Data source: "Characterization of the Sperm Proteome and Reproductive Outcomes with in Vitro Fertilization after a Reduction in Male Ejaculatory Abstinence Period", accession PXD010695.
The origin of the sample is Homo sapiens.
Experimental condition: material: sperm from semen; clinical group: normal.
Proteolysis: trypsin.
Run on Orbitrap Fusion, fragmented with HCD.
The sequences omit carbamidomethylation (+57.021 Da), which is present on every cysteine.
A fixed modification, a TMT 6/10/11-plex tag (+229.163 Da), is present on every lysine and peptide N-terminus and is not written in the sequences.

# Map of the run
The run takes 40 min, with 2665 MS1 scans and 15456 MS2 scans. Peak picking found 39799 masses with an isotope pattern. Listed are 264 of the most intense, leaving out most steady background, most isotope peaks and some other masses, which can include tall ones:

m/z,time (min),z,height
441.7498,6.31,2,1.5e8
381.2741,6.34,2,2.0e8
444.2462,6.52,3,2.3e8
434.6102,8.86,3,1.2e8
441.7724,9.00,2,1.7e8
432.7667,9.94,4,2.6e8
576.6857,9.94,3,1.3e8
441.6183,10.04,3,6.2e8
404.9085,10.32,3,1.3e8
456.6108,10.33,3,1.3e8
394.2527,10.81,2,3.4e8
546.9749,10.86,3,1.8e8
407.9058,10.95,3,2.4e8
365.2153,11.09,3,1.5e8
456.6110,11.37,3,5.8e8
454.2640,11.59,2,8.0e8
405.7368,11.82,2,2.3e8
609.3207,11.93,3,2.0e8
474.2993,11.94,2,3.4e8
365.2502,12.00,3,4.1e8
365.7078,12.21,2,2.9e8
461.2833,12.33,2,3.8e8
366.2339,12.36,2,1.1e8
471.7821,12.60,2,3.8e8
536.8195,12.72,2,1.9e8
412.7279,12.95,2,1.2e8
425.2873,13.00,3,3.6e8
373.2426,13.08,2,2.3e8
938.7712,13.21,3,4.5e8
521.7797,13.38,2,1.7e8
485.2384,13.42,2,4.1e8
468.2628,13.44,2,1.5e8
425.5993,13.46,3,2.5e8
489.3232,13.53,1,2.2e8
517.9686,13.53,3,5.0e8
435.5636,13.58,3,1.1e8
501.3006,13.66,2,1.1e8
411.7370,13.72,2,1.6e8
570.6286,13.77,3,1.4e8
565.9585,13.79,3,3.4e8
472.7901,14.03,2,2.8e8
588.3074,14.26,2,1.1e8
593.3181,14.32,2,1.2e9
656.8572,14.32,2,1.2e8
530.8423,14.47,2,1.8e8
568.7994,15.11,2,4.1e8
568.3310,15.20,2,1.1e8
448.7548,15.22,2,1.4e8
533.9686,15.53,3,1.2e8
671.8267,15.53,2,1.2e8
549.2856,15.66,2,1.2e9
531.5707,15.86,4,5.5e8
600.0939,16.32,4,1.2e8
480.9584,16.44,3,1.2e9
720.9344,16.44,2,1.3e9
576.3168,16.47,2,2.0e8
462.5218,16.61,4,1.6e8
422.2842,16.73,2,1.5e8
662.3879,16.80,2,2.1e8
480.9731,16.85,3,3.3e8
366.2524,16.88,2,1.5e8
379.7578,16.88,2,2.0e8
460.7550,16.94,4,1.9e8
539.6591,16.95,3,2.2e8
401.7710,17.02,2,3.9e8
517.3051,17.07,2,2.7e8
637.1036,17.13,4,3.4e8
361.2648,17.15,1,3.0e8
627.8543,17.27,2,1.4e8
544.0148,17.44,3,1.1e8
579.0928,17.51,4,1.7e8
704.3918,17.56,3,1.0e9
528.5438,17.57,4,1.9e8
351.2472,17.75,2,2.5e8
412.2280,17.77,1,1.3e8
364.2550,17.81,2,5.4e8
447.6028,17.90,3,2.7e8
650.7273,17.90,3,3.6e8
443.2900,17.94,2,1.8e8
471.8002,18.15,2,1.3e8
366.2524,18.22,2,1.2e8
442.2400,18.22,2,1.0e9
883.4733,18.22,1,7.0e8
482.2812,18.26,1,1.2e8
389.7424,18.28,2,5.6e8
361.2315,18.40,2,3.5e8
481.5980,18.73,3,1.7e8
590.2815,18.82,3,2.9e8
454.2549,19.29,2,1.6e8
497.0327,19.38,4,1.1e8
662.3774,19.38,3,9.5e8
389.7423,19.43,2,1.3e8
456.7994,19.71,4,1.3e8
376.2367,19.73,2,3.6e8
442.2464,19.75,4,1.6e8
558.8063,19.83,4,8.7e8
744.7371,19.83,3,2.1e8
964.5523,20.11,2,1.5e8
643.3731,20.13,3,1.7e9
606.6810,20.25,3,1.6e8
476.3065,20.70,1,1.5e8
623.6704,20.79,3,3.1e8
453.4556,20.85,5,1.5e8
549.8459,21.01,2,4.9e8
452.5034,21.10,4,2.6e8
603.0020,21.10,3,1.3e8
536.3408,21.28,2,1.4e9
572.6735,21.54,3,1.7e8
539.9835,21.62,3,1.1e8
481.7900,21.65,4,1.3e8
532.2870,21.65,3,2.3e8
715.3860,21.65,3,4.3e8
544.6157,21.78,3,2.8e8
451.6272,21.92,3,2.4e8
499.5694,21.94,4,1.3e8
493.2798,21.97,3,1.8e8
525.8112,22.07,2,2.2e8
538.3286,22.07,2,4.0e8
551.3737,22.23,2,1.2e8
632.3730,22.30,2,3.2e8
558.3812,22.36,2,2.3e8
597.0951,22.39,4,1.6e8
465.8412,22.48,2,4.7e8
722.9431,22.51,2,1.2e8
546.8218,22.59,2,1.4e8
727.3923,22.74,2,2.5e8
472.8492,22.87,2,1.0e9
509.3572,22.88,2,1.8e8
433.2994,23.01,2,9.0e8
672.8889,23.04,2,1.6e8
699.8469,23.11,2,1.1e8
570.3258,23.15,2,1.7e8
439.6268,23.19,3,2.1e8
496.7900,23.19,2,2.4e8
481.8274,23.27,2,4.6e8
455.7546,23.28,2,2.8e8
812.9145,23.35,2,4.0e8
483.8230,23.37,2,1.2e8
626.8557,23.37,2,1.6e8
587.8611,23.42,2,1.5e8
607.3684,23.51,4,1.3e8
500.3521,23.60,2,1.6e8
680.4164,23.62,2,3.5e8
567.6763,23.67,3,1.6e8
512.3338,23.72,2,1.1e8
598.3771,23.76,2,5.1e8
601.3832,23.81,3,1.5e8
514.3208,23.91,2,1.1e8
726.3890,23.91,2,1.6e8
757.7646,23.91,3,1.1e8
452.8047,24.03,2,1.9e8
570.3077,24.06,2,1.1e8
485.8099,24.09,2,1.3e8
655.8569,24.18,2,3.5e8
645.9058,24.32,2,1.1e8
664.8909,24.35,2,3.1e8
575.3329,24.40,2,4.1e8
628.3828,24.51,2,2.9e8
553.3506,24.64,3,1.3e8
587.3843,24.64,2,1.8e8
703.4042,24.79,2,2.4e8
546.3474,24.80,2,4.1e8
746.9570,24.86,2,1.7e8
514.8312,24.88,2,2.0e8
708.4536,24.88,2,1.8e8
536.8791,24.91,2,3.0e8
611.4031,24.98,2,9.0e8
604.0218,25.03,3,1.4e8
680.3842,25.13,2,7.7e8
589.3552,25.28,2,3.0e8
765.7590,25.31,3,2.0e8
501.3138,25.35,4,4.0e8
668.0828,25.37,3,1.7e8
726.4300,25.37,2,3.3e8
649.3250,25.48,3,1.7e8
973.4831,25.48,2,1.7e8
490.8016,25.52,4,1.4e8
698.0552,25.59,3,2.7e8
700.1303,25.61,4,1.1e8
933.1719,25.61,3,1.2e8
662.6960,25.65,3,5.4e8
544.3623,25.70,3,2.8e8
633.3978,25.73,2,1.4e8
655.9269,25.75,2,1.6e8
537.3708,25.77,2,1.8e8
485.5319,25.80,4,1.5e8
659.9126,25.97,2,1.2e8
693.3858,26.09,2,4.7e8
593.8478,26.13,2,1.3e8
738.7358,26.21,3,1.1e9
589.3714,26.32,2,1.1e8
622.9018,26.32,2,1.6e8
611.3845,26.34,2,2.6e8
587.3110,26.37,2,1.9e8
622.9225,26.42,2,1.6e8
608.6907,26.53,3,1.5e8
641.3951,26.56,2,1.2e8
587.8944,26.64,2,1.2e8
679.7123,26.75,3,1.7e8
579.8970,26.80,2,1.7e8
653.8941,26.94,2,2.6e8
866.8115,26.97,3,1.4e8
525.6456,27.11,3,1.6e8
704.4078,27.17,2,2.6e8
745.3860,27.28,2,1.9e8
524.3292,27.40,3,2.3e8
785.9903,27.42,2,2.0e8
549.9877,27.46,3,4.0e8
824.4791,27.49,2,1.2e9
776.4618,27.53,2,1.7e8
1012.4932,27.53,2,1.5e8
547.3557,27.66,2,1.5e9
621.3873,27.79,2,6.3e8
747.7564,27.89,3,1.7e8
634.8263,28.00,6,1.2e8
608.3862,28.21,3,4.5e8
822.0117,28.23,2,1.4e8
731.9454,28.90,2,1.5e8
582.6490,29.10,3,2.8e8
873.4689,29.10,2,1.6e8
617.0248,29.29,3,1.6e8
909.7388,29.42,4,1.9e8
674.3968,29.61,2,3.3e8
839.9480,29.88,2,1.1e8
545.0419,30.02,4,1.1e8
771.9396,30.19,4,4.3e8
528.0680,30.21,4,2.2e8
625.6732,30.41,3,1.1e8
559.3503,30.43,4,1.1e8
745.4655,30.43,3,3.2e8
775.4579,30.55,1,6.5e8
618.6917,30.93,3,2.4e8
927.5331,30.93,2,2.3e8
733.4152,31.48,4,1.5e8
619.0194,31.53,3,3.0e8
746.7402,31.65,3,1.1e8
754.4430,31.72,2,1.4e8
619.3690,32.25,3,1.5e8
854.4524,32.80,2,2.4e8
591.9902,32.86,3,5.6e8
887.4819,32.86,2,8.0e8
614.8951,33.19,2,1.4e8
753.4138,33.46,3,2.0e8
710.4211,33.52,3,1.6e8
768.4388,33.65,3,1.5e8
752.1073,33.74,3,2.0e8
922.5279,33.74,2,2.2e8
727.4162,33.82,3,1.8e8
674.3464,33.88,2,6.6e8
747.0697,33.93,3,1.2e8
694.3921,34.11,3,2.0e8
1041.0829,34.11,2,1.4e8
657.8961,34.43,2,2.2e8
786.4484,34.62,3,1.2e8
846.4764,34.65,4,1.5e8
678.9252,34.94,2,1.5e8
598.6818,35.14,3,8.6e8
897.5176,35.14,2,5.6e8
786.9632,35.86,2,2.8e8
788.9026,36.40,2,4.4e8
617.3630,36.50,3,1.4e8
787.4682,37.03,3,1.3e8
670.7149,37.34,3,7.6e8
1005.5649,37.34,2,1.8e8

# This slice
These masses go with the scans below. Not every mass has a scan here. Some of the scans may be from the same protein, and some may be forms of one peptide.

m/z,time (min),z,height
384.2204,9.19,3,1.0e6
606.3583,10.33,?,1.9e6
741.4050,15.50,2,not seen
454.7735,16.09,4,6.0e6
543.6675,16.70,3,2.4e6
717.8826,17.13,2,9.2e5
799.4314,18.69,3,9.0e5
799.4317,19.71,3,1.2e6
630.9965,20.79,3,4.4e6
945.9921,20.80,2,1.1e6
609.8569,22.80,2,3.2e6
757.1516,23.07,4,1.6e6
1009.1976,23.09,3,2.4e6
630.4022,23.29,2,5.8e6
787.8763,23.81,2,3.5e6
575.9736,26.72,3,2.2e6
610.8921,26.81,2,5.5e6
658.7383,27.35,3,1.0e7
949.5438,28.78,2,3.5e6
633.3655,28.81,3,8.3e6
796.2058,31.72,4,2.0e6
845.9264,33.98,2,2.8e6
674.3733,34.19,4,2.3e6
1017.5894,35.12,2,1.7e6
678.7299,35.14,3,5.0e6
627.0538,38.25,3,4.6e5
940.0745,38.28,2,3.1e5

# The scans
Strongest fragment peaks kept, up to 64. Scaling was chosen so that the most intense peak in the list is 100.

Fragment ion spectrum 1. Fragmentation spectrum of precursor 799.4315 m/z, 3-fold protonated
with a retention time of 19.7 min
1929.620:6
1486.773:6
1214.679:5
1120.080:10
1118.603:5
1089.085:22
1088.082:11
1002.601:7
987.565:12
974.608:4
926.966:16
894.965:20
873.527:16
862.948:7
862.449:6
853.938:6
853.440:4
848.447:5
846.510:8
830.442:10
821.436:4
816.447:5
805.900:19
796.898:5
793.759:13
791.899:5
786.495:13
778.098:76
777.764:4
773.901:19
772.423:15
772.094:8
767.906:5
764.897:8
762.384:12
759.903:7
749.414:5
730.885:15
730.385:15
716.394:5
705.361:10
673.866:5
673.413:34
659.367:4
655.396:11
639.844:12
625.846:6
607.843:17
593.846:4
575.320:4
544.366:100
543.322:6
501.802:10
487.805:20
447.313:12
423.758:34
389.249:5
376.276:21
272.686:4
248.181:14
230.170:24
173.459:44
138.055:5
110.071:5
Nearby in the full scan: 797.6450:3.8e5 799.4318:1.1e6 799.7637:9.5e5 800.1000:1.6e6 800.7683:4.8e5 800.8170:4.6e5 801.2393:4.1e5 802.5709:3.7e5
Fragment assignments: y1 376.276; y2 447.313; y3 544.366; y3(2+) 272.686; y4 673.413; y5 786.495; y6 873.527; y7 987.565; y8 1118.603; b4 846.510; b4(2+) 423.758; b6 1002.601; b6(2+) 501.802; b7(2+) 575.320; b8(2+) 639.844; b9(2+) 705.361; b10(2+) 762.384; b11(2+) 805.900; b12(2+) 862.449; b13(2+) 926.966; y4-H2O 655.396; y12-CH4SO 1486.773; b8-CH4SO 1214.679; b11-H2O(2+) 796.898; b12-H2O(2+) 853.440; b12-NH3(2+) 853.938; a6 974.608; prec-CH4SO(3+) 778.098; prec-NH3(3+) 793.759; intact tag 230.170; b12(2+) 13C 862.948
Rank 1: SGKDGVM[+15.9949]EMNSIEPAK, probability 0.99

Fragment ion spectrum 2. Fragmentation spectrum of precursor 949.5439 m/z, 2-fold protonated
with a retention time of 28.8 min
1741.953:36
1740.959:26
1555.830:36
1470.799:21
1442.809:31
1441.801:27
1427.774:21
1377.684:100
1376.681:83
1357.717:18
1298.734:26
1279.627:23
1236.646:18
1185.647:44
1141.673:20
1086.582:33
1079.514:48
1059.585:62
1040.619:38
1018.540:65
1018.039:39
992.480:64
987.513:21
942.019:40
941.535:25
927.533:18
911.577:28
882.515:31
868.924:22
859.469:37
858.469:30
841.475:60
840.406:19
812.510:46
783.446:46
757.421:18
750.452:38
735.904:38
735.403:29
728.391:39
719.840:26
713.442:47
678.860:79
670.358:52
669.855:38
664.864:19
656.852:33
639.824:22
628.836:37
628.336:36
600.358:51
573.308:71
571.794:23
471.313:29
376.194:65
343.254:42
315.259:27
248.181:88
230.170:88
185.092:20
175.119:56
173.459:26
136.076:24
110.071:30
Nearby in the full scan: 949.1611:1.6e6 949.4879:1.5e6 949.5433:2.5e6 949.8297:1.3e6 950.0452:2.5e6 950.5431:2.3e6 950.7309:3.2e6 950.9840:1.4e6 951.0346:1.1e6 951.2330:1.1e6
Fragment assignments: y1 175.119; y7 757.421; y8 858.469; y9 987.513; y10 1086.582; y11 1185.647; y12 1298.734; y13 1427.774; y14 1555.830; b1 343.254; b2 471.313; b3 600.358; b4 713.442; b5 812.510; b6 911.577; b7 1040.619; b8 1141.673; a1 315.259; intact tag 230.170
Rank 1: IQEIVVETPTLAAER, probability 0.99

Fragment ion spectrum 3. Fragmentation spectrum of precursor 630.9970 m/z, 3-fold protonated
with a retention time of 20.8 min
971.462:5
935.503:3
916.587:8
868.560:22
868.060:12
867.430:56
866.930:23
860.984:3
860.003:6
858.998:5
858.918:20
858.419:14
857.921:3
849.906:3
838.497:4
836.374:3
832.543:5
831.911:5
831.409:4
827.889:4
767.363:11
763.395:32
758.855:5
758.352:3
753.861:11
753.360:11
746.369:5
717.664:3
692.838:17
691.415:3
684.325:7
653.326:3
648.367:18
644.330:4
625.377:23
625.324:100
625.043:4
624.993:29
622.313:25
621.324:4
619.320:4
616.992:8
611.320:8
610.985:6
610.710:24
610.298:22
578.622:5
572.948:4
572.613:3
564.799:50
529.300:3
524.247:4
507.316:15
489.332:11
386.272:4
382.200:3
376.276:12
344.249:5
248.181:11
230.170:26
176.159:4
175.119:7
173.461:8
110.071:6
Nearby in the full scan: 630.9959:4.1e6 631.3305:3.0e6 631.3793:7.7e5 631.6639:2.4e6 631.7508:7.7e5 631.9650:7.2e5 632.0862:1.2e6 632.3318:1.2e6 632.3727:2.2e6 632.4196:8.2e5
Fragment assignments: y1 376.276; y2 507.316; y3 644.330; y8(2+) 564.799; y9(2+) 622.313; y11(2+) 753.360; b1 386.272; b3 648.367; b4 763.395; b4(2+) 382.200; b10(2+) 692.838; b11(2+) 758.352; b4-NH3 746.369; b10-NH3(2+) 684.325; prec-H2O(3+) 624.993; prec-NH3(3+) 625.324; intact tag 230.170; y11(2+) 13C 753.861; b11(2+) 13C 758.855
Rank 1: RFDDAVVQSDMK plus a sodium ion in place of a proton (+21.982 Da), site not determined, probability 0.90

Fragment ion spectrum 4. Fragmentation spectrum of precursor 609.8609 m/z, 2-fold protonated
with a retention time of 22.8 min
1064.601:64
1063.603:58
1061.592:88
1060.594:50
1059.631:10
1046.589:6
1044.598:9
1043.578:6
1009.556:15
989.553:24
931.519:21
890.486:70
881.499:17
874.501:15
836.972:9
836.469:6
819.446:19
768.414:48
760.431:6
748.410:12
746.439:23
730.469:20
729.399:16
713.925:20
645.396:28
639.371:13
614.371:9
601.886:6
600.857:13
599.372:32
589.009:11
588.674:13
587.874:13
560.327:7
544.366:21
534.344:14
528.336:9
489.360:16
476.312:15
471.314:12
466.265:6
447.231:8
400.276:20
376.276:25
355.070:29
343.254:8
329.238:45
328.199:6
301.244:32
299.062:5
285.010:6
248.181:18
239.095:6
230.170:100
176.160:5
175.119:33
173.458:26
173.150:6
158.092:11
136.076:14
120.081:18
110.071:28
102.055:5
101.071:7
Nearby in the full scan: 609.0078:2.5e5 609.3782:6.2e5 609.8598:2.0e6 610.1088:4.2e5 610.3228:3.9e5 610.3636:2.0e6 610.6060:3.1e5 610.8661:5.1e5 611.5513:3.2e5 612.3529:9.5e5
Fragment assignments: y1 175.119; y7 748.410; y8 819.446; y9 890.486; b1 329.238; b2 400.276; b3 471.314; b4 528.336; b5 599.372; b6 746.439; b7 874.501; b8 931.519; b9 1044.598; y1-NH3 158.092; y3-NH3 328.199; a1 301.244; prec-H2O(2+) 600.857; immonium Q 101.071; immonium F 120.081; intact tag 230.170
Rank 1: VAAGAFQGLR, probability 0.99

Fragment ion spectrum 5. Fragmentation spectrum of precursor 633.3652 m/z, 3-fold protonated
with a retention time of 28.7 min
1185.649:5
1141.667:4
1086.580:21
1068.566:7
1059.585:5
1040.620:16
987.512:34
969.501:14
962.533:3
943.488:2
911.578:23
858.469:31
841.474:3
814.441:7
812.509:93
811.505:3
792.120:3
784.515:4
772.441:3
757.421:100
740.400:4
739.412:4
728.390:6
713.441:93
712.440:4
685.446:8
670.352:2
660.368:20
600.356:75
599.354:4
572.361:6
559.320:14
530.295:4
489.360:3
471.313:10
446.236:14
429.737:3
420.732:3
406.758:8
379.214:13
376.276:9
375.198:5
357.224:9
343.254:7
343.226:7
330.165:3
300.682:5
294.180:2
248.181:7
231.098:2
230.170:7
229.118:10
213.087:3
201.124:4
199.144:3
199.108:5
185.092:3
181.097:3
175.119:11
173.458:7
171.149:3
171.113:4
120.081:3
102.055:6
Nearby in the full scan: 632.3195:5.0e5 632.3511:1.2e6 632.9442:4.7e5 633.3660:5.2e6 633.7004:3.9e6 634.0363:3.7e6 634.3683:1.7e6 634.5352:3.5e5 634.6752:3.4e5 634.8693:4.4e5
The same neutral mass as scan 2, in a different charge state and at about the same time. The peaks in common include that scan's b7, b8, y1, y7, y8, y9, y10 and y11.
Fragment assignments: y1 175.119; y3 375.198; y4 446.236; y5 559.320; y6 660.368; y7 757.421; y7(2+) 379.214; y8 858.469; y8(2+) 429.737; y9 987.512; y10 1086.580; y11 1185.649; b1 343.254; b2 471.313; b3 600.356; b4 713.441; b5 812.509; b6 911.578; b7 1040.620; b8 1141.667; y7-H2O 739.412; y7-NH3 740.400; y8-H2O(2+) 420.732; y9-H2O 969.501; y10-H2O 1068.566; a3 572.361; a4 685.446; a5 784.515; int. TP-CO 171.113; int. VV-CO 171.149; int. TP-H2O 181.097; int. TP 199.108; int. VV 199.144; int. VE-CO 201.124; int. ET-H2O 213.087; int. VE 229.118; int. ET 231.098; int. VET 330.165; immonium E 102.055; intact tag 230.170
Rank 1: IQEIVVETPTLAAER, probability 0.99

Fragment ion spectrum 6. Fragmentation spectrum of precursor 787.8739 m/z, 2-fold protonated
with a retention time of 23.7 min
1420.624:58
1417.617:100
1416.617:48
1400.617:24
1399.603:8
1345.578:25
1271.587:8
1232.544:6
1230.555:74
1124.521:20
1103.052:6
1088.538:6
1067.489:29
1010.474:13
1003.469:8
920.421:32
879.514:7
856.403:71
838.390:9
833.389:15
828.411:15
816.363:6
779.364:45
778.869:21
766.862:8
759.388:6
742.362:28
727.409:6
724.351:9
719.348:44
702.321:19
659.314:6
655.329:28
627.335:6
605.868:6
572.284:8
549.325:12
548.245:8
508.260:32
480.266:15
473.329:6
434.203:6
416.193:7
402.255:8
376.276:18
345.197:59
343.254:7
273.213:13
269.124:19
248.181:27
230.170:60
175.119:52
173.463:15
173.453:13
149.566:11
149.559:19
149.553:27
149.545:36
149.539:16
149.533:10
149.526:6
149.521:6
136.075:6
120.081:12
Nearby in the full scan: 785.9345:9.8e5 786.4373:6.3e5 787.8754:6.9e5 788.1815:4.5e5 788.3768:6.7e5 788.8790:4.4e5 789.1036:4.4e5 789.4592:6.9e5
Fragment assignments: y1 175.119; y6 719.348; y7 833.389; y8 920.421; y9 1067.489; y10 1230.555; b1 345.197; b2 508.260; b3 655.329; b4 742.362; b5 856.403; b7 1010.474; b8 1124.521; b9 1271.587; y3-NH3 434.203; y4-NH3 548.245; y6-NH3 702.321; y7-NH3 816.363; b4-H2O 724.351; b5-H2O 838.390; a2 480.266; a3 627.335; a5 828.411; prec-H2O(2+) 778.869; prec-NH3(2+) 779.364; int. NPG 269.124; int. PGNF 416.193; immonium F 120.081; immonium Y 136.075; intact tag 230.170
Rank 1: DYFSNPGNFER, probability 0.99

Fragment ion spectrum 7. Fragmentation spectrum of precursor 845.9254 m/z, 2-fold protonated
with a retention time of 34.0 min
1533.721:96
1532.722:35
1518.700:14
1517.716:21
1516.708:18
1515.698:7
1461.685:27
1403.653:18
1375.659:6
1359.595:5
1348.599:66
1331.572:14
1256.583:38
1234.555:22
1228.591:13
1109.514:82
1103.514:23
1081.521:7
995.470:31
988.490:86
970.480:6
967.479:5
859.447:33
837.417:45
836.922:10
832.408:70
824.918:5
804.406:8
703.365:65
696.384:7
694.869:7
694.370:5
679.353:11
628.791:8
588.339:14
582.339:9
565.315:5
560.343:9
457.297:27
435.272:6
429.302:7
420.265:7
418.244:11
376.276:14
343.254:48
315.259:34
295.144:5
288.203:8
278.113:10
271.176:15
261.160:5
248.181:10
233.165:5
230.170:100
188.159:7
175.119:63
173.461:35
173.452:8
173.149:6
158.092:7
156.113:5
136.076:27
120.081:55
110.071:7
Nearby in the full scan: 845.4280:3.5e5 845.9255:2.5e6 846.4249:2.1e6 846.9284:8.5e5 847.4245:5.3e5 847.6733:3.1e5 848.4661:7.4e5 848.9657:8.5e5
Fragment assignments: y1 175.119; y2 288.203; y3 435.272; y4 582.339; y5 696.384; y6 859.447; y7 988.490; y8 1103.514; y9 1234.555; y10 1348.599; b1 343.254; b2 457.297; b3 588.339; b4 703.365; b5 832.408; b6 995.470; b7 1109.514; b8 1256.583; b9 1403.653; y1-NH3 158.092; y2-NH3 271.176; y3-NH3 418.244; y4-NH3 565.315; y5-NH3 679.353; y7-H2O 970.480; y10-NH3 1331.572; a1 315.259; a2 429.302; a3 560.343; a6 967.479; a7 1081.521; a8 1228.591; a9 1375.659; prec-H2O(2+) 836.922; prec-NH3(2+) 837.417; int. FL-CO 233.165; int. FL 261.160; int. YN 278.113; int. FF 295.144; immonium F 120.081; immonium Y 136.076; intact tag 230.170
Rank 1: LNMDEYNFFLR, probability 0.99

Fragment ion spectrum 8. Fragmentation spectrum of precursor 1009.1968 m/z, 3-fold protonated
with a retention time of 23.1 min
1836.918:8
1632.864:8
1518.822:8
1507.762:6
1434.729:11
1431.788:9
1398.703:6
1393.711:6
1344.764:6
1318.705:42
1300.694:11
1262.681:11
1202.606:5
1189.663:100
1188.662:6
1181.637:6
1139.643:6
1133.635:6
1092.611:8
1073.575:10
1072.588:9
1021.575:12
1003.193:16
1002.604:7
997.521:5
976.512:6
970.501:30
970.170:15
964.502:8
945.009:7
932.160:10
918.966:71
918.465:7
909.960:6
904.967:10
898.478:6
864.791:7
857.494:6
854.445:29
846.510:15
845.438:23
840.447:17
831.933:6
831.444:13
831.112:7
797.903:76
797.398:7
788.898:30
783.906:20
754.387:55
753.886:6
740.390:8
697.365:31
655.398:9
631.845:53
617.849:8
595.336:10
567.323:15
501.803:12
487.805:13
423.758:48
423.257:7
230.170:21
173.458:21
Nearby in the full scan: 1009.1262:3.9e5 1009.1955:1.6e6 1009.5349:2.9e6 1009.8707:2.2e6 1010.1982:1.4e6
Relative to scan 1, the neutral mass is about 629.30 Da heavier. Shared peaks include scan 1's b4, b4(2+), b6 and b6(2+).
Fragment assignments: y7 1021.575; y8 1092.611; y9 1189.663; y9(2+) 595.336; y10 1318.705; y11 1431.788; y12 1518.822; y13 1632.864; b4 846.510; b4(2+) 423.758; b6 1002.604; b6(2+) 501.803; b7 1133.635; b7(2+) 567.323; b8 1262.681; b8(2+) 631.845; b9 1393.711; b9(2+) 697.365; b10 1507.762; b10(2+) 754.387; b11(2+) 797.903; b12(2+) 854.445; b13 1836.918; b13(2+) 918.966; b16(2+) 1181.637; y10-H2O 1300.694; b11-H2O(2+) 788.898; b12-H2O(2+) 845.438; b13-H2O(2+) 909.960; prec-H2O(3+) 1003.193; int. EPAK 655.398; int. PAKETT 857.494; intact tag 230.170
Rank 1: SGKDGVMEMNSIEPAKETTTNV, probability 0.99

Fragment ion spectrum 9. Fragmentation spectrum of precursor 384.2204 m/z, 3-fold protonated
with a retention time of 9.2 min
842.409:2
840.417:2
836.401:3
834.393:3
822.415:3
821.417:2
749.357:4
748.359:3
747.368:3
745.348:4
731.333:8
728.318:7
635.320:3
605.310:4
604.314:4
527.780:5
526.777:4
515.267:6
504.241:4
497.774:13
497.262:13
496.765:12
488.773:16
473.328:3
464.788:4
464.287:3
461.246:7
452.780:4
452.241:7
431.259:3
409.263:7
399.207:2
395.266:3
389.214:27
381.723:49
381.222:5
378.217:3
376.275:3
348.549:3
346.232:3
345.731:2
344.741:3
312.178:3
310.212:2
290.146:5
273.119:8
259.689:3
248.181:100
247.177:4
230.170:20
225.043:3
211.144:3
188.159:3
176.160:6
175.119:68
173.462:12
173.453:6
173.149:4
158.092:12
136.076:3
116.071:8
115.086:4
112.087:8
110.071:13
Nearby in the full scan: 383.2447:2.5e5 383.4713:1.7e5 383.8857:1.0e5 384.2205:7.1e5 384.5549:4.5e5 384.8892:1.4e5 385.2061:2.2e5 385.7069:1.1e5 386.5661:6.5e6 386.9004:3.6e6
Fragment assignments: no ion series assigned
Rank 1: no reliable match

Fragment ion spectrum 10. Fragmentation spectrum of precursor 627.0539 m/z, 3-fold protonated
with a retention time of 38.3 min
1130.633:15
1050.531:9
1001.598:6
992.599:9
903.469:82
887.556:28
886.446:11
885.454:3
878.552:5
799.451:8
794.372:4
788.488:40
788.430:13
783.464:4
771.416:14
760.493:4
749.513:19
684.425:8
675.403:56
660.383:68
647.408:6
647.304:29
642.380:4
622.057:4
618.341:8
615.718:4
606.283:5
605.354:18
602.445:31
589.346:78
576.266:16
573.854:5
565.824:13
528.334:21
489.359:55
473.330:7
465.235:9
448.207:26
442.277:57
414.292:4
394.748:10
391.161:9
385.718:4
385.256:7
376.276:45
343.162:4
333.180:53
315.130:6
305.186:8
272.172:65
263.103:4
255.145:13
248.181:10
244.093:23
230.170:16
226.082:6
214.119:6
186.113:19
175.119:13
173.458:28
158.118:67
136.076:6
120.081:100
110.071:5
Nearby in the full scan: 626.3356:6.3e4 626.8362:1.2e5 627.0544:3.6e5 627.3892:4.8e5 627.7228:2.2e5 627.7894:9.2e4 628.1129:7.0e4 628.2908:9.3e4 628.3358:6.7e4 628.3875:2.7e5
Fragment assignments: y1 376.276; y2 489.359; y3 602.445; y4 749.513; y5 878.552; y6 992.599; b2 414.292; b3 528.334; b4 675.403; b5 788.488; b6 887.556; b7 1001.598; b8 1130.633; a4 647.408; a5 760.493; int. VNE 343.162; int. NEF 391.161; immonium F 120.081; intact tag 230.170
Rank 1: ALNFLVNEFLLK, probability 0.99

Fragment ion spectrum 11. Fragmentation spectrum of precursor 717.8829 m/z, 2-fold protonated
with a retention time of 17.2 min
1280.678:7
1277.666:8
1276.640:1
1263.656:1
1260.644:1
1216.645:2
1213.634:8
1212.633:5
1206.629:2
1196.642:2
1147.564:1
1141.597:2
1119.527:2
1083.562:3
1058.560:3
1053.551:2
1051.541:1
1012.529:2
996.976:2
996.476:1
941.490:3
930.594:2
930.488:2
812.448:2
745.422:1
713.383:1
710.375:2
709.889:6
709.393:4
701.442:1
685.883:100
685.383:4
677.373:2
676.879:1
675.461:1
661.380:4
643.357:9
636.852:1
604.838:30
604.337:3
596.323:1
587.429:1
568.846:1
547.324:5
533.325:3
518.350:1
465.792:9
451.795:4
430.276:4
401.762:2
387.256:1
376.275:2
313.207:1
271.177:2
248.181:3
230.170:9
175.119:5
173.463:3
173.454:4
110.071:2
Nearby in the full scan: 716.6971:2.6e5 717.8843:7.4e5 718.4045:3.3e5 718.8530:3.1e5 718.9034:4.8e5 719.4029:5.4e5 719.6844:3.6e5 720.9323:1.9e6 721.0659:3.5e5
Fragment assignments: y1 175.119; y4 430.276; y7 745.422; y9 930.488; y10 1058.560; b9 1147.564; b10 1260.644; y2-NH3 271.177; b6-CH4SO 812.448; b7-CH4SO 941.490; b8-CH4SO 1012.529; b9-CH4SO 1083.562; b10-CH4SO 1196.642; prec-CH4SO(2+) 685.883; intact tag 230.170
Rank 1: M[+15.9949]QGQSVEAALR, probability 0.90

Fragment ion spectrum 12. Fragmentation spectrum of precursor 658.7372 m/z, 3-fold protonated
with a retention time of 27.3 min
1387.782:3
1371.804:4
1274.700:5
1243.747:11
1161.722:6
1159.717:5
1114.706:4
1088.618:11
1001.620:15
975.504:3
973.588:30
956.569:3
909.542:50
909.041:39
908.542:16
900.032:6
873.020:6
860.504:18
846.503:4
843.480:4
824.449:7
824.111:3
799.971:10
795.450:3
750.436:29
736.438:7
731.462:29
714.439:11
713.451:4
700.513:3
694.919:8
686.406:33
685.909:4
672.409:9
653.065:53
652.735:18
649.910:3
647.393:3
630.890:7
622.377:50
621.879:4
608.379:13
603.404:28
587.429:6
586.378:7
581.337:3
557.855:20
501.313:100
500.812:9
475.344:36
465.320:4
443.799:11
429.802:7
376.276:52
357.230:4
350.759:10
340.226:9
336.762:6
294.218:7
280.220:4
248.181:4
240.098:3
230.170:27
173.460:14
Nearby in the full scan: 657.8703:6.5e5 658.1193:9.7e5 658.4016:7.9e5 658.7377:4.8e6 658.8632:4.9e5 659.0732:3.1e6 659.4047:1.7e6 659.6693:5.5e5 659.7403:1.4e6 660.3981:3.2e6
Fragment assignments: y1 376.276; y2 475.344; y3 603.404; y4 731.462; y5 860.504; y6 973.588; y7 1088.618; y8 1274.700; y9 1387.782; b1 587.429; b1(2+) 294.218; b2 700.513; b2(2+) 350.759; b3(2+) 443.799; b4 1001.620; b4(2+) 501.313; b5 1114.706; b5(2+) 557.855; b6 1243.747; b6(2+) 622.377; b7 1371.804; b7(2+) 686.406; b8(2+) 750.436; b9(2+) 799.971; y3-NH3 586.378; y4-H2O 713.451; y4-NH3 714.439; y5-NH3 843.480; y6-NH3 956.569; prec-H2O(3+) 652.735; prec-NH3(3+) 653.065; intact tag 230.170
Rank 1: KLWDLEQQVK, probability 0.99

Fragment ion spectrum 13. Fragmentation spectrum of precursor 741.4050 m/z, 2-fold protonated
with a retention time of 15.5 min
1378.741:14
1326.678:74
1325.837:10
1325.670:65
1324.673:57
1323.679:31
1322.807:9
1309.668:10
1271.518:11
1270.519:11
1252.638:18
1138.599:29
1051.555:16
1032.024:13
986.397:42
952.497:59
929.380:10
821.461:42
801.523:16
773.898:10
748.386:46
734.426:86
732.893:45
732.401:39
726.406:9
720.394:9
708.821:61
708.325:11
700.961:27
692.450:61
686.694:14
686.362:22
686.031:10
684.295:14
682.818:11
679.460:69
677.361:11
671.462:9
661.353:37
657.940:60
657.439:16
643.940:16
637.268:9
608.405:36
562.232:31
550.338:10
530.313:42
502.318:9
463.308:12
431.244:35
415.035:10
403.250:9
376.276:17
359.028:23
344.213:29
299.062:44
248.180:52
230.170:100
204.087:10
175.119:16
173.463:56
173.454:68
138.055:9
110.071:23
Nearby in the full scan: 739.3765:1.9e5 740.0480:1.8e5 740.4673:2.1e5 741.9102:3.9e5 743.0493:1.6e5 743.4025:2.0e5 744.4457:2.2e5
Fragment assignments: y1 376.276; y2 463.308; y3 550.338; y5 734.426; y6 821.461; y7 952.497; y9 1138.599; b1 344.213; b2 431.244; b3 530.313; b4 661.353; b5 748.386; a2 403.250; a3 502.318; a5 720.394; prec-H2O(2+) 732.401; prec-NH3(2+) 732.893; intact tag 230.170
Rank 1: NSVMSPSSSK, probability 0.99

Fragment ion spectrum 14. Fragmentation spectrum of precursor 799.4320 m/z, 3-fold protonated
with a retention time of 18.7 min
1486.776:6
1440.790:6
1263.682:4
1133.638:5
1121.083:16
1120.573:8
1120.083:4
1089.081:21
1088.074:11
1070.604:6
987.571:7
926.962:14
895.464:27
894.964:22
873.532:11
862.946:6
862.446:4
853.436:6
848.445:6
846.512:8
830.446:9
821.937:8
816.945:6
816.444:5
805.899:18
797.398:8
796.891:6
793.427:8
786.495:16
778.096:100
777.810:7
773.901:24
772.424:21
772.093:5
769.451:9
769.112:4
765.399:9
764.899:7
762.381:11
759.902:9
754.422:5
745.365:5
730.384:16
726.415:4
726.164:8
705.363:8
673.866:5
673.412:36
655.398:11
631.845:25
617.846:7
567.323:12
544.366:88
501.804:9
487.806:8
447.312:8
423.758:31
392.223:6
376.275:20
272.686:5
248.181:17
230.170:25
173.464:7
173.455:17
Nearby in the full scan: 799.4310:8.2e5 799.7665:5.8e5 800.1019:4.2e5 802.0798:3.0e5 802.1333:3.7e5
The same precursor as scan 1. A modification may sit on another residue here, which would move the fragments between the two sites. The peaks in common include that scan's y1, y2, y3, y3(2+), y4, y5, y6 and y7.
Fragment assignments: y1 376.275; y2 447.312; y3 544.366; y3(2+) 272.686; y4 673.412; y5 786.495; y6 873.532; y7 987.571; b4 846.512; b4(2+) 423.758; b6(2+) 501.804; b7 1133.638; b7(2+) 567.323; b8(2+) 631.845; b9(2+) 705.363; b10(2+) 762.381; b11(2+) 805.899; b12(2+) 862.446; b13(2+) 926.962; y4-H2O 655.398; y8-CH4SO 1070.604; y12-CH4SO 1486.776; b11-H2O(2+) 796.891; b12-H2O(2+) 853.436; prec-CH4SO(3+) 778.096; prec-H2O(3+) 793.427; intact tag 230.170; b11-H2O(2+) 13C 797.398; b12(2+) 13C 862.946
Rank 1: SGKDGVMEM[+15.9949]NSIEPAK, probability 0.99

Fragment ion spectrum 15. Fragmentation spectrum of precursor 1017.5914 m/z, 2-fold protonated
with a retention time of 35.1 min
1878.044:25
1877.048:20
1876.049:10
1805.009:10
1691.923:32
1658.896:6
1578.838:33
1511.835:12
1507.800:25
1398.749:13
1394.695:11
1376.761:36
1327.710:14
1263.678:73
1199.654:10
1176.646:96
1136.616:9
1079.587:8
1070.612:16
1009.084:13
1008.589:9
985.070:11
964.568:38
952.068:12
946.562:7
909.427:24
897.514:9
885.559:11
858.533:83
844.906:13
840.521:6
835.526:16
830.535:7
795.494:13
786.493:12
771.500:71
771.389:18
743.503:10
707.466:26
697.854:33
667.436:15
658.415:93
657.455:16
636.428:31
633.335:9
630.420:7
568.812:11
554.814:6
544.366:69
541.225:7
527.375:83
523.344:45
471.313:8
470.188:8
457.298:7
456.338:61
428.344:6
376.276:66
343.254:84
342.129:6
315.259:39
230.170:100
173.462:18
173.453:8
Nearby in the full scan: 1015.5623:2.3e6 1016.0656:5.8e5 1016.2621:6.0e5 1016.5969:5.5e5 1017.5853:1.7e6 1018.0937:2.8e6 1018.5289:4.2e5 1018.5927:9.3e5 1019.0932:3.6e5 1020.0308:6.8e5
Fragment assignments: y1 376.276; y2 523.344; y3 636.428; y4 707.466; y5 835.526; y6 964.568; y7 1079.587; y8 1176.646; y9 1263.678; y10 1376.761; y11 1507.800; y12 1578.838; y13 1691.923; b1 343.254; b2 456.338; b3 527.375; b4 658.415; b5 771.500; b6 858.533; b8 1070.612; b9 1199.654; b10 1327.710; b11 1398.749; b12 1511.835; b13 1658.896; y6-H2O 946.562; b6-H2O 840.521; a1 315.259; a2 428.344; a4 630.420; a5 743.503; a6 830.535; prec-H2O(2+) 1008.589; prec-NH3(2+) 1009.084; int. PDE 342.129; int. PDEQ 470.188; int. PDEQA 541.225; intact tag 230.170
Rank 1: IIAMLSPDEQALFK, probability 0.99

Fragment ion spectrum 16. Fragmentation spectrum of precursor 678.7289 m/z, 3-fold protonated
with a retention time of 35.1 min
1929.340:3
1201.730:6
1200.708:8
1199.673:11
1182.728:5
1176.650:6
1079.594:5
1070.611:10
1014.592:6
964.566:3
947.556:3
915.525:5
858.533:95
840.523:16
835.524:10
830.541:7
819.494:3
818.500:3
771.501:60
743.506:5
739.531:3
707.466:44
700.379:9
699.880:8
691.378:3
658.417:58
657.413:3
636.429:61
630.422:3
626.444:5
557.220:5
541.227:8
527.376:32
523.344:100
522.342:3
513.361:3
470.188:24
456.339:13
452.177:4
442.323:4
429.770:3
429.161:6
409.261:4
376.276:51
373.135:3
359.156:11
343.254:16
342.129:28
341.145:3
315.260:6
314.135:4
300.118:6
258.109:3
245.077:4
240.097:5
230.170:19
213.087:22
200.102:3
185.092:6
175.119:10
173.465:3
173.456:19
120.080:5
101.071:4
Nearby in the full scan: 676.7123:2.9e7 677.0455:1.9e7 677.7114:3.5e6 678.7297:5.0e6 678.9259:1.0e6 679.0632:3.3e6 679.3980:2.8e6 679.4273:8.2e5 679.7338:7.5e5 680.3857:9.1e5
The same neutral mass as scan 15, in a different charge state and at about the same time. The peaks in common include that scan's y1, y2, y3, y4, y5, y6, y7 and y8.
Fragment assignments: y1 376.276; y2 523.344; y3 636.429; y4 707.466; y5 835.524; y6 964.566; y7 1079.594; y8 1176.650; b1 343.254; b2 456.339; b3 527.376; b4 658.417; b5 771.501; b6 858.533; b8 1070.611; y5-NH3 818.500; b6-H2O 840.523; a1 315.260; a4 630.422; a5 743.506; a6 830.541; int. SP 185.092; int. QA 200.102; int. PD 213.087; int. EQ-H2O 240.097; int. DE 245.077; int. EQ 258.109; int. SPD 300.118; int. PDE 342.129; int. DEQ 373.135; int. SPDE 429.161; int. PDEQ 470.188; int. PDEQA 541.227; immonium Q 101.071; immonium F 120.080; intact tag 230.170
Rank 1: IIAMLSPDEQALFK, probability 0.99
Probable co-eluting peptide: LVALLNTLDR/2 at m/z 678.93, with y1 175.119; b2 442.323; b3 513.361; b4 626.444; b5 739.531; y8 915.525; y9 1014.592; b9 1182.728

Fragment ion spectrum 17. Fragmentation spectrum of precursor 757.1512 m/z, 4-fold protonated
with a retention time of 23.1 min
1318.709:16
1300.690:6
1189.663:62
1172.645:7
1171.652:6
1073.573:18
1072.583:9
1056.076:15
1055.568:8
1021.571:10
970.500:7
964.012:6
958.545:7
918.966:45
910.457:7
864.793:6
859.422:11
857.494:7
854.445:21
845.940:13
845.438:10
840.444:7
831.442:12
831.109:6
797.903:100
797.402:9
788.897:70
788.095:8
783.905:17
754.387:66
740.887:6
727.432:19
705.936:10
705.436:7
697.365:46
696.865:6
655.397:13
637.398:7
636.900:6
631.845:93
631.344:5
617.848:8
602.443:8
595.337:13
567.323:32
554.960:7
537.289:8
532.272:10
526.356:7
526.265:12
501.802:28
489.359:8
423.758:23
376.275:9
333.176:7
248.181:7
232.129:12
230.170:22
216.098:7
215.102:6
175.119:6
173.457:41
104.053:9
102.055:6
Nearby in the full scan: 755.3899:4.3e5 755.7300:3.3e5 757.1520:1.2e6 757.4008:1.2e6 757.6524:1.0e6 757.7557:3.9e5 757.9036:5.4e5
The same neutral mass as scan 8, at another charge and at about the same time. Recurring here: that scan's b10(2+), b11(2+), b12(2+), b13(2+), y7, y9, y9(2+) and y10.
Fragment assignments: y2 232.129; y3 333.176; y7 1021.571; y9 1189.663; y9(2+) 595.337; y10 1318.709; b4(2+) 423.758; b6(2+) 501.802; b7(2+) 567.323; b8(2+) 631.845; b9(2+) 697.365; b10(2+) 754.387; b11(2+) 797.903; b12(2+) 854.445; b13(2+) 918.966; b16(3+) 788.095; b17(3+) 831.109; b18(3+) 864.793; y2-NH3 215.102; y9-H2O 1171.652; y9-NH3 1172.645; y10-H2O 1300.690; b11-H2O(2+) 788.897; b12-H2O(2+) 845.438; b13-NH3(2+) 910.457; int. TN 216.098; int. PAK 526.356; int. EPAK 655.397; int. PAKETT 857.494; immonium E 102.055; immonium M 104.053; intact tag 230.170; b17(3+) 13C 831.442; b12-H2O(2+) 13C 845.940
Rank 1: SGKDGVMEMNSIEPAKETTTNV, probability 0.99

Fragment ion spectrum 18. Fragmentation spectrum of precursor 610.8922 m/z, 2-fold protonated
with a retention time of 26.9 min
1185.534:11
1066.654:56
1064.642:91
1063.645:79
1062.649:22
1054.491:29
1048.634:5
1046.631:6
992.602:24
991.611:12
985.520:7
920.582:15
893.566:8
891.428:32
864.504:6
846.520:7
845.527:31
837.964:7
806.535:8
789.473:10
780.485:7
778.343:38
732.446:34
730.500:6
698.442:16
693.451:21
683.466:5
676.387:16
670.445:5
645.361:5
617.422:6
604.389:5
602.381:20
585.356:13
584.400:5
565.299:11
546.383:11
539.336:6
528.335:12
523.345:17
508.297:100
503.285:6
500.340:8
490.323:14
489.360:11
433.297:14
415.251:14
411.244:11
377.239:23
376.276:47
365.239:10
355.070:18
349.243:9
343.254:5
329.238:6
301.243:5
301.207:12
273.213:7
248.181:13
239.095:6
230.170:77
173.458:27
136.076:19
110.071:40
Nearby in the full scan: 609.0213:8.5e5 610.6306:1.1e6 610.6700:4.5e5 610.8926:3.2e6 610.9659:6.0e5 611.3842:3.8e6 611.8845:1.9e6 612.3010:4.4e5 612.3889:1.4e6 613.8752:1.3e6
Fragment assignments: y1 376.276; y2 523.345; y4 693.451; y5 806.535; y6 920.582; b1 301.207; b2 415.251; b3 528.335; b4 585.356; b5 698.442; a1 273.213; a3 500.340; a5 670.445; prec-NH3(2+) 602.381; intact tag 230.170
Rank 1: ANLGIFK, probability 0.99
Probable co-eluting peptide: FIGELGK/2 at m/z 611.38, with y2 433.297; b2 490.323; y3 546.383; b4 676.387; y5 732.446; b5 789.473; y6 845.527

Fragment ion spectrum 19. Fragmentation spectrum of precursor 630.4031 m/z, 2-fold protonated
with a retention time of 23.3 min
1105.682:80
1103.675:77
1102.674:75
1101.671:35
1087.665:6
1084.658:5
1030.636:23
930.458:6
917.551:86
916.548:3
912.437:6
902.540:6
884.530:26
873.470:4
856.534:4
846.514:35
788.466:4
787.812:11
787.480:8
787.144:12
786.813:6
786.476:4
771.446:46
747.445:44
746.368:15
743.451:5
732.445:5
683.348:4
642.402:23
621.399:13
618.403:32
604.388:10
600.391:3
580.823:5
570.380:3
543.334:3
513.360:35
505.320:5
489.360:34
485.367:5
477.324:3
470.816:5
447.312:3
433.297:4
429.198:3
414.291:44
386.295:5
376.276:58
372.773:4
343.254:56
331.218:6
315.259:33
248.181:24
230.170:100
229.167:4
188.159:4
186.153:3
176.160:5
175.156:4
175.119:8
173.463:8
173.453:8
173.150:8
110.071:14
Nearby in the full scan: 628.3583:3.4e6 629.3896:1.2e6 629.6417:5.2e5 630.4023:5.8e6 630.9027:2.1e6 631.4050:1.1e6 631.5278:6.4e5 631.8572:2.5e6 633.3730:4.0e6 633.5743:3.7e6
Fragment assignments: y1 376.276; y2 489.360; y3 618.403; y4 747.445; y5 846.514; y6 917.551; b1 343.254; b2 414.291; b3 513.360; b4 642.402; b5 771.446; b6 884.530; y3-H2O 600.391; a1 315.259; a2 386.295; a3 485.367; a5 743.451; a6 856.534; prec-H2O(2+) 621.399; int. AVEE 429.198; intact tag 230.170
Rank 1: IAVEEIK, probability 0.99

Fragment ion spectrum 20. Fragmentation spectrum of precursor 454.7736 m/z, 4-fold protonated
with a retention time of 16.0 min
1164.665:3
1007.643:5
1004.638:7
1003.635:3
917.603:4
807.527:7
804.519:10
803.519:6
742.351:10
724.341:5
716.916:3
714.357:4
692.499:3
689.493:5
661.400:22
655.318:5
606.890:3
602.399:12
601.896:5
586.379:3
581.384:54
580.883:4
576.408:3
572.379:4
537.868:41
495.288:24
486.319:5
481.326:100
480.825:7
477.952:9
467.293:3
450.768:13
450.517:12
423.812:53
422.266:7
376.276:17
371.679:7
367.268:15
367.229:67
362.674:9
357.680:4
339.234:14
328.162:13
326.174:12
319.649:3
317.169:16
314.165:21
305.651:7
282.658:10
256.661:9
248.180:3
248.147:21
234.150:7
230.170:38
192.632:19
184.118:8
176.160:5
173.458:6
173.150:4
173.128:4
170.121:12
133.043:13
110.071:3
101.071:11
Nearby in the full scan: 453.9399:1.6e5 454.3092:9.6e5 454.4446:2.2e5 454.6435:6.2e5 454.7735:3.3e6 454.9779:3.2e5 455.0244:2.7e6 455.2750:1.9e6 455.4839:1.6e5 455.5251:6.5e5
Fragment assignments: y1 376.276; y2(2+) 367.268; y3(2+) 423.812; y4(2+) 481.326; y5(2+) 537.868; y6(2+) 581.384; y7(2+) 661.400; b1 367.229; b1(2+) 184.118; b2 495.288; b2(2+) 248.147; b3 655.318; b3(2+) 328.162; b4 742.351; b4(2+) 371.679; y6-H2O(2+) 572.379; y8-NH3(2+) 716.916; b3-NH3(2+) 319.649; b4-H2O 724.341; b4-H2O(2+) 362.674; a1 339.234; a2 467.293; a4 714.357; prec-NH3(4+) 450.517; int. DLK 586.379; immonium Q 101.071; immonium H 110.071; immonium C(cam) 133.043; intact tag 230.170; prec-NH3(4+) 13C 450.768
Rank 1: HQCSIDLKK, probability 0.99

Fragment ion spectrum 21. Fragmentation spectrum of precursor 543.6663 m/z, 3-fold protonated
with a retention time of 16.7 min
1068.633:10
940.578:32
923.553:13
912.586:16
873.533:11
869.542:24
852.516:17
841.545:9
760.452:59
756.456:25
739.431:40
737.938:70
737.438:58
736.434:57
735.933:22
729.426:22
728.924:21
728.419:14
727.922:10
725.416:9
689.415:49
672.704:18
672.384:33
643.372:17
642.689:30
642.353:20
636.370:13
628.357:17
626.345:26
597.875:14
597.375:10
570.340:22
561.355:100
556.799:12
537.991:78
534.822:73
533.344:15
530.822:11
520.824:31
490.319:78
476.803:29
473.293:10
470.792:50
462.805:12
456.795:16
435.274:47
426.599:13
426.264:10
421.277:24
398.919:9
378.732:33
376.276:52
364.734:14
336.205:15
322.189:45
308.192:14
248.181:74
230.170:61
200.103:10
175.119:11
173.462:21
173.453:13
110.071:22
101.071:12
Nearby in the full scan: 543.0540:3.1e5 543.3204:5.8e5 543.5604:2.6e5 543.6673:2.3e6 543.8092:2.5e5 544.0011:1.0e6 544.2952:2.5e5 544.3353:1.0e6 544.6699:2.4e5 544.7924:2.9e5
Fragment assignments: y1 376.276; y2 490.319; y3 561.355; y4 689.415; y5 760.452; y6 873.533; b3 643.372; b3(2+) 322.189; b4 756.456; b4(2+) 378.732; b5 869.542; b5(2+) 435.274; b6 940.578; b6(2+) 470.792; b7 1068.633; b7(2+) 534.822; b8(2+) 570.340; y2-NH3 473.293; y4-NH3 672.384; b3-NH3 626.345; b4-NH3 739.431; b5-NH3 852.516; b5-H2O(2+) 426.264; b6-NH3 923.553; a5 841.545; a6 912.586; prec-NH3(3+) 537.991; int. AQ 200.103; immonium Q 101.071; intact tag 230.170
Rank 1: RQELLAQANK, probability 0.99

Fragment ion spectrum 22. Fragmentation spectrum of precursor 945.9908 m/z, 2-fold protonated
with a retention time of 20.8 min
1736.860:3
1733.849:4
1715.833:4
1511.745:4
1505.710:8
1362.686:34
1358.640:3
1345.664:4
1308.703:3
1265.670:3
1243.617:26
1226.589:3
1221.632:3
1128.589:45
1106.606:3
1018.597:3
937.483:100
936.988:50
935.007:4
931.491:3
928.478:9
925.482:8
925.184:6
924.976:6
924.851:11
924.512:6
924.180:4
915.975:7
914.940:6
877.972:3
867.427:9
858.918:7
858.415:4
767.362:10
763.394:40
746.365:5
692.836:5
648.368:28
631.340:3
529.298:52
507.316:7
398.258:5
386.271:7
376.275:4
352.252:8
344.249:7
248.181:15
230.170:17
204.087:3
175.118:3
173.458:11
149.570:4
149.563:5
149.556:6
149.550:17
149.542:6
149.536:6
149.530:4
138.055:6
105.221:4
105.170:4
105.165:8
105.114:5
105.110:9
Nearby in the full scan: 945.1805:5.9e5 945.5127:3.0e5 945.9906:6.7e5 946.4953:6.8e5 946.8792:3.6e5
The same neutral mass as scan 3, in a different charge state and at about the same time. Recurring here: that scan's b1, b3, b4, b10(2+), y1 and y2.
Fragment assignments: y1 376.275; y2 507.316; y8 1128.589; y9 1243.617; y10 1358.640; y11 1505.710; b1 386.271; b3 648.368; b4 763.394; b10(2+) 692.836; y9-NH3 1226.589; b3-NH3 631.340; b4-NH3 746.365; prec-H2O(2+) 936.988; prec-NH3(2+) 937.483; intact tag 230.170
Rank 1: RFDDAVVQSDMK and a sodium ion in place of a proton (+21.982 Da), position not fixed by the fragments, probability 0.90

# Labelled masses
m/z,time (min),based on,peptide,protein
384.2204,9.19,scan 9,unknown,-
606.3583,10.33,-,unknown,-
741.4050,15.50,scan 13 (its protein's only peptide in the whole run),NSVMSPSSSK,SRRM5 (rests on one peptide)
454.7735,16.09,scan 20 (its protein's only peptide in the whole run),HQCSIDLKK,DDI1 (or a close relative) (rests on one peptide)
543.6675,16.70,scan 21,RQELLAQANK,DNAH2
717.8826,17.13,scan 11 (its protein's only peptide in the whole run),M[+15.9949]QGQSVEAALR,IKBKG (rests on one peptide)
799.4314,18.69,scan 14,SGKDGVMEM[+15.9949]NSIEPAK,SLC2A3
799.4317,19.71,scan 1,SGKDGVM[+15.9949]EMNSIEPAK,SLC2A3
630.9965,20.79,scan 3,"RFDDAVVQSDMK, carrying a sodium ion in place of a proton (+21.982 Da) at an undetermined site",HSPA8
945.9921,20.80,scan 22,RFDDAVVQSDMK + a sodium ion in place of a proton (+21.982 Da) (site open),HSPA8
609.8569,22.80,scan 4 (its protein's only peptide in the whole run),VAAGAFQGLR,LRG1 (rests on one peptide)
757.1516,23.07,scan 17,SGKDGVMEMNSIEPAKETTTNV,SLC2A3
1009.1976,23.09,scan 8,SGKDGVMEMNSIEPAKETTTNV,SLC2A3
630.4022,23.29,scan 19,IAVEEIK,DNAH2
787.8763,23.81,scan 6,DYFSNPGNFER,RELCH
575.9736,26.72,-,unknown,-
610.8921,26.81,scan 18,ANLGIFK,DNAH2
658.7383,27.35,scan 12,KLWDLEQQVK,UBXN11
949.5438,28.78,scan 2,IQEIVVETPTLAAER,UBXN11
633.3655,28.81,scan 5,IQEIVVETPTLAAER,UBXN11
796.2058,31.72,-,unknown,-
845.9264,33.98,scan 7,LNMDEYNFFLR,DNAH2
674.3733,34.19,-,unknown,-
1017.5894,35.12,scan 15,IIAMLSPDEQALFK,DNAH2
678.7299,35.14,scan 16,IIAMLSPDEQALFK,DNAH2
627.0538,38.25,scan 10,ALNFLVNEFLLK,RELCH
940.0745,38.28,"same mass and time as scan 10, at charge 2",ALNFLVNEFLLK,RELCH

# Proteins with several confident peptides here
- Scans 1, 8, 14 and 17: 2 peptides of Solute carrier family 2, facilitated glucose transporter member 3 (SLC2A3, P11169). These scans cover residues 475-496 of its 496 residues.
- Scans 2, 5 and 12: 2 peptides of UBX domain-containing protein 11 (UBXN11, Q5T124). These scans cover residues 82-91 and 368-382 of its 520 residues.
- Scans 6 and 10: 2 peptides of RAB11-binding protein RELCH (RELCH, Q9P260). These scans cover residues 129-139 and 258-269 of its 1216 residues.
- Scans 7, 15, 16, 18, 19 and 21: 5 peptides of Dynein axonemal heavy chain 2 (DNAH2, Q9P225). These scans cover residues 685-698, 1205-1211, 2997-3006, 3070-3076 and 3701-3711 of its 4427 residues.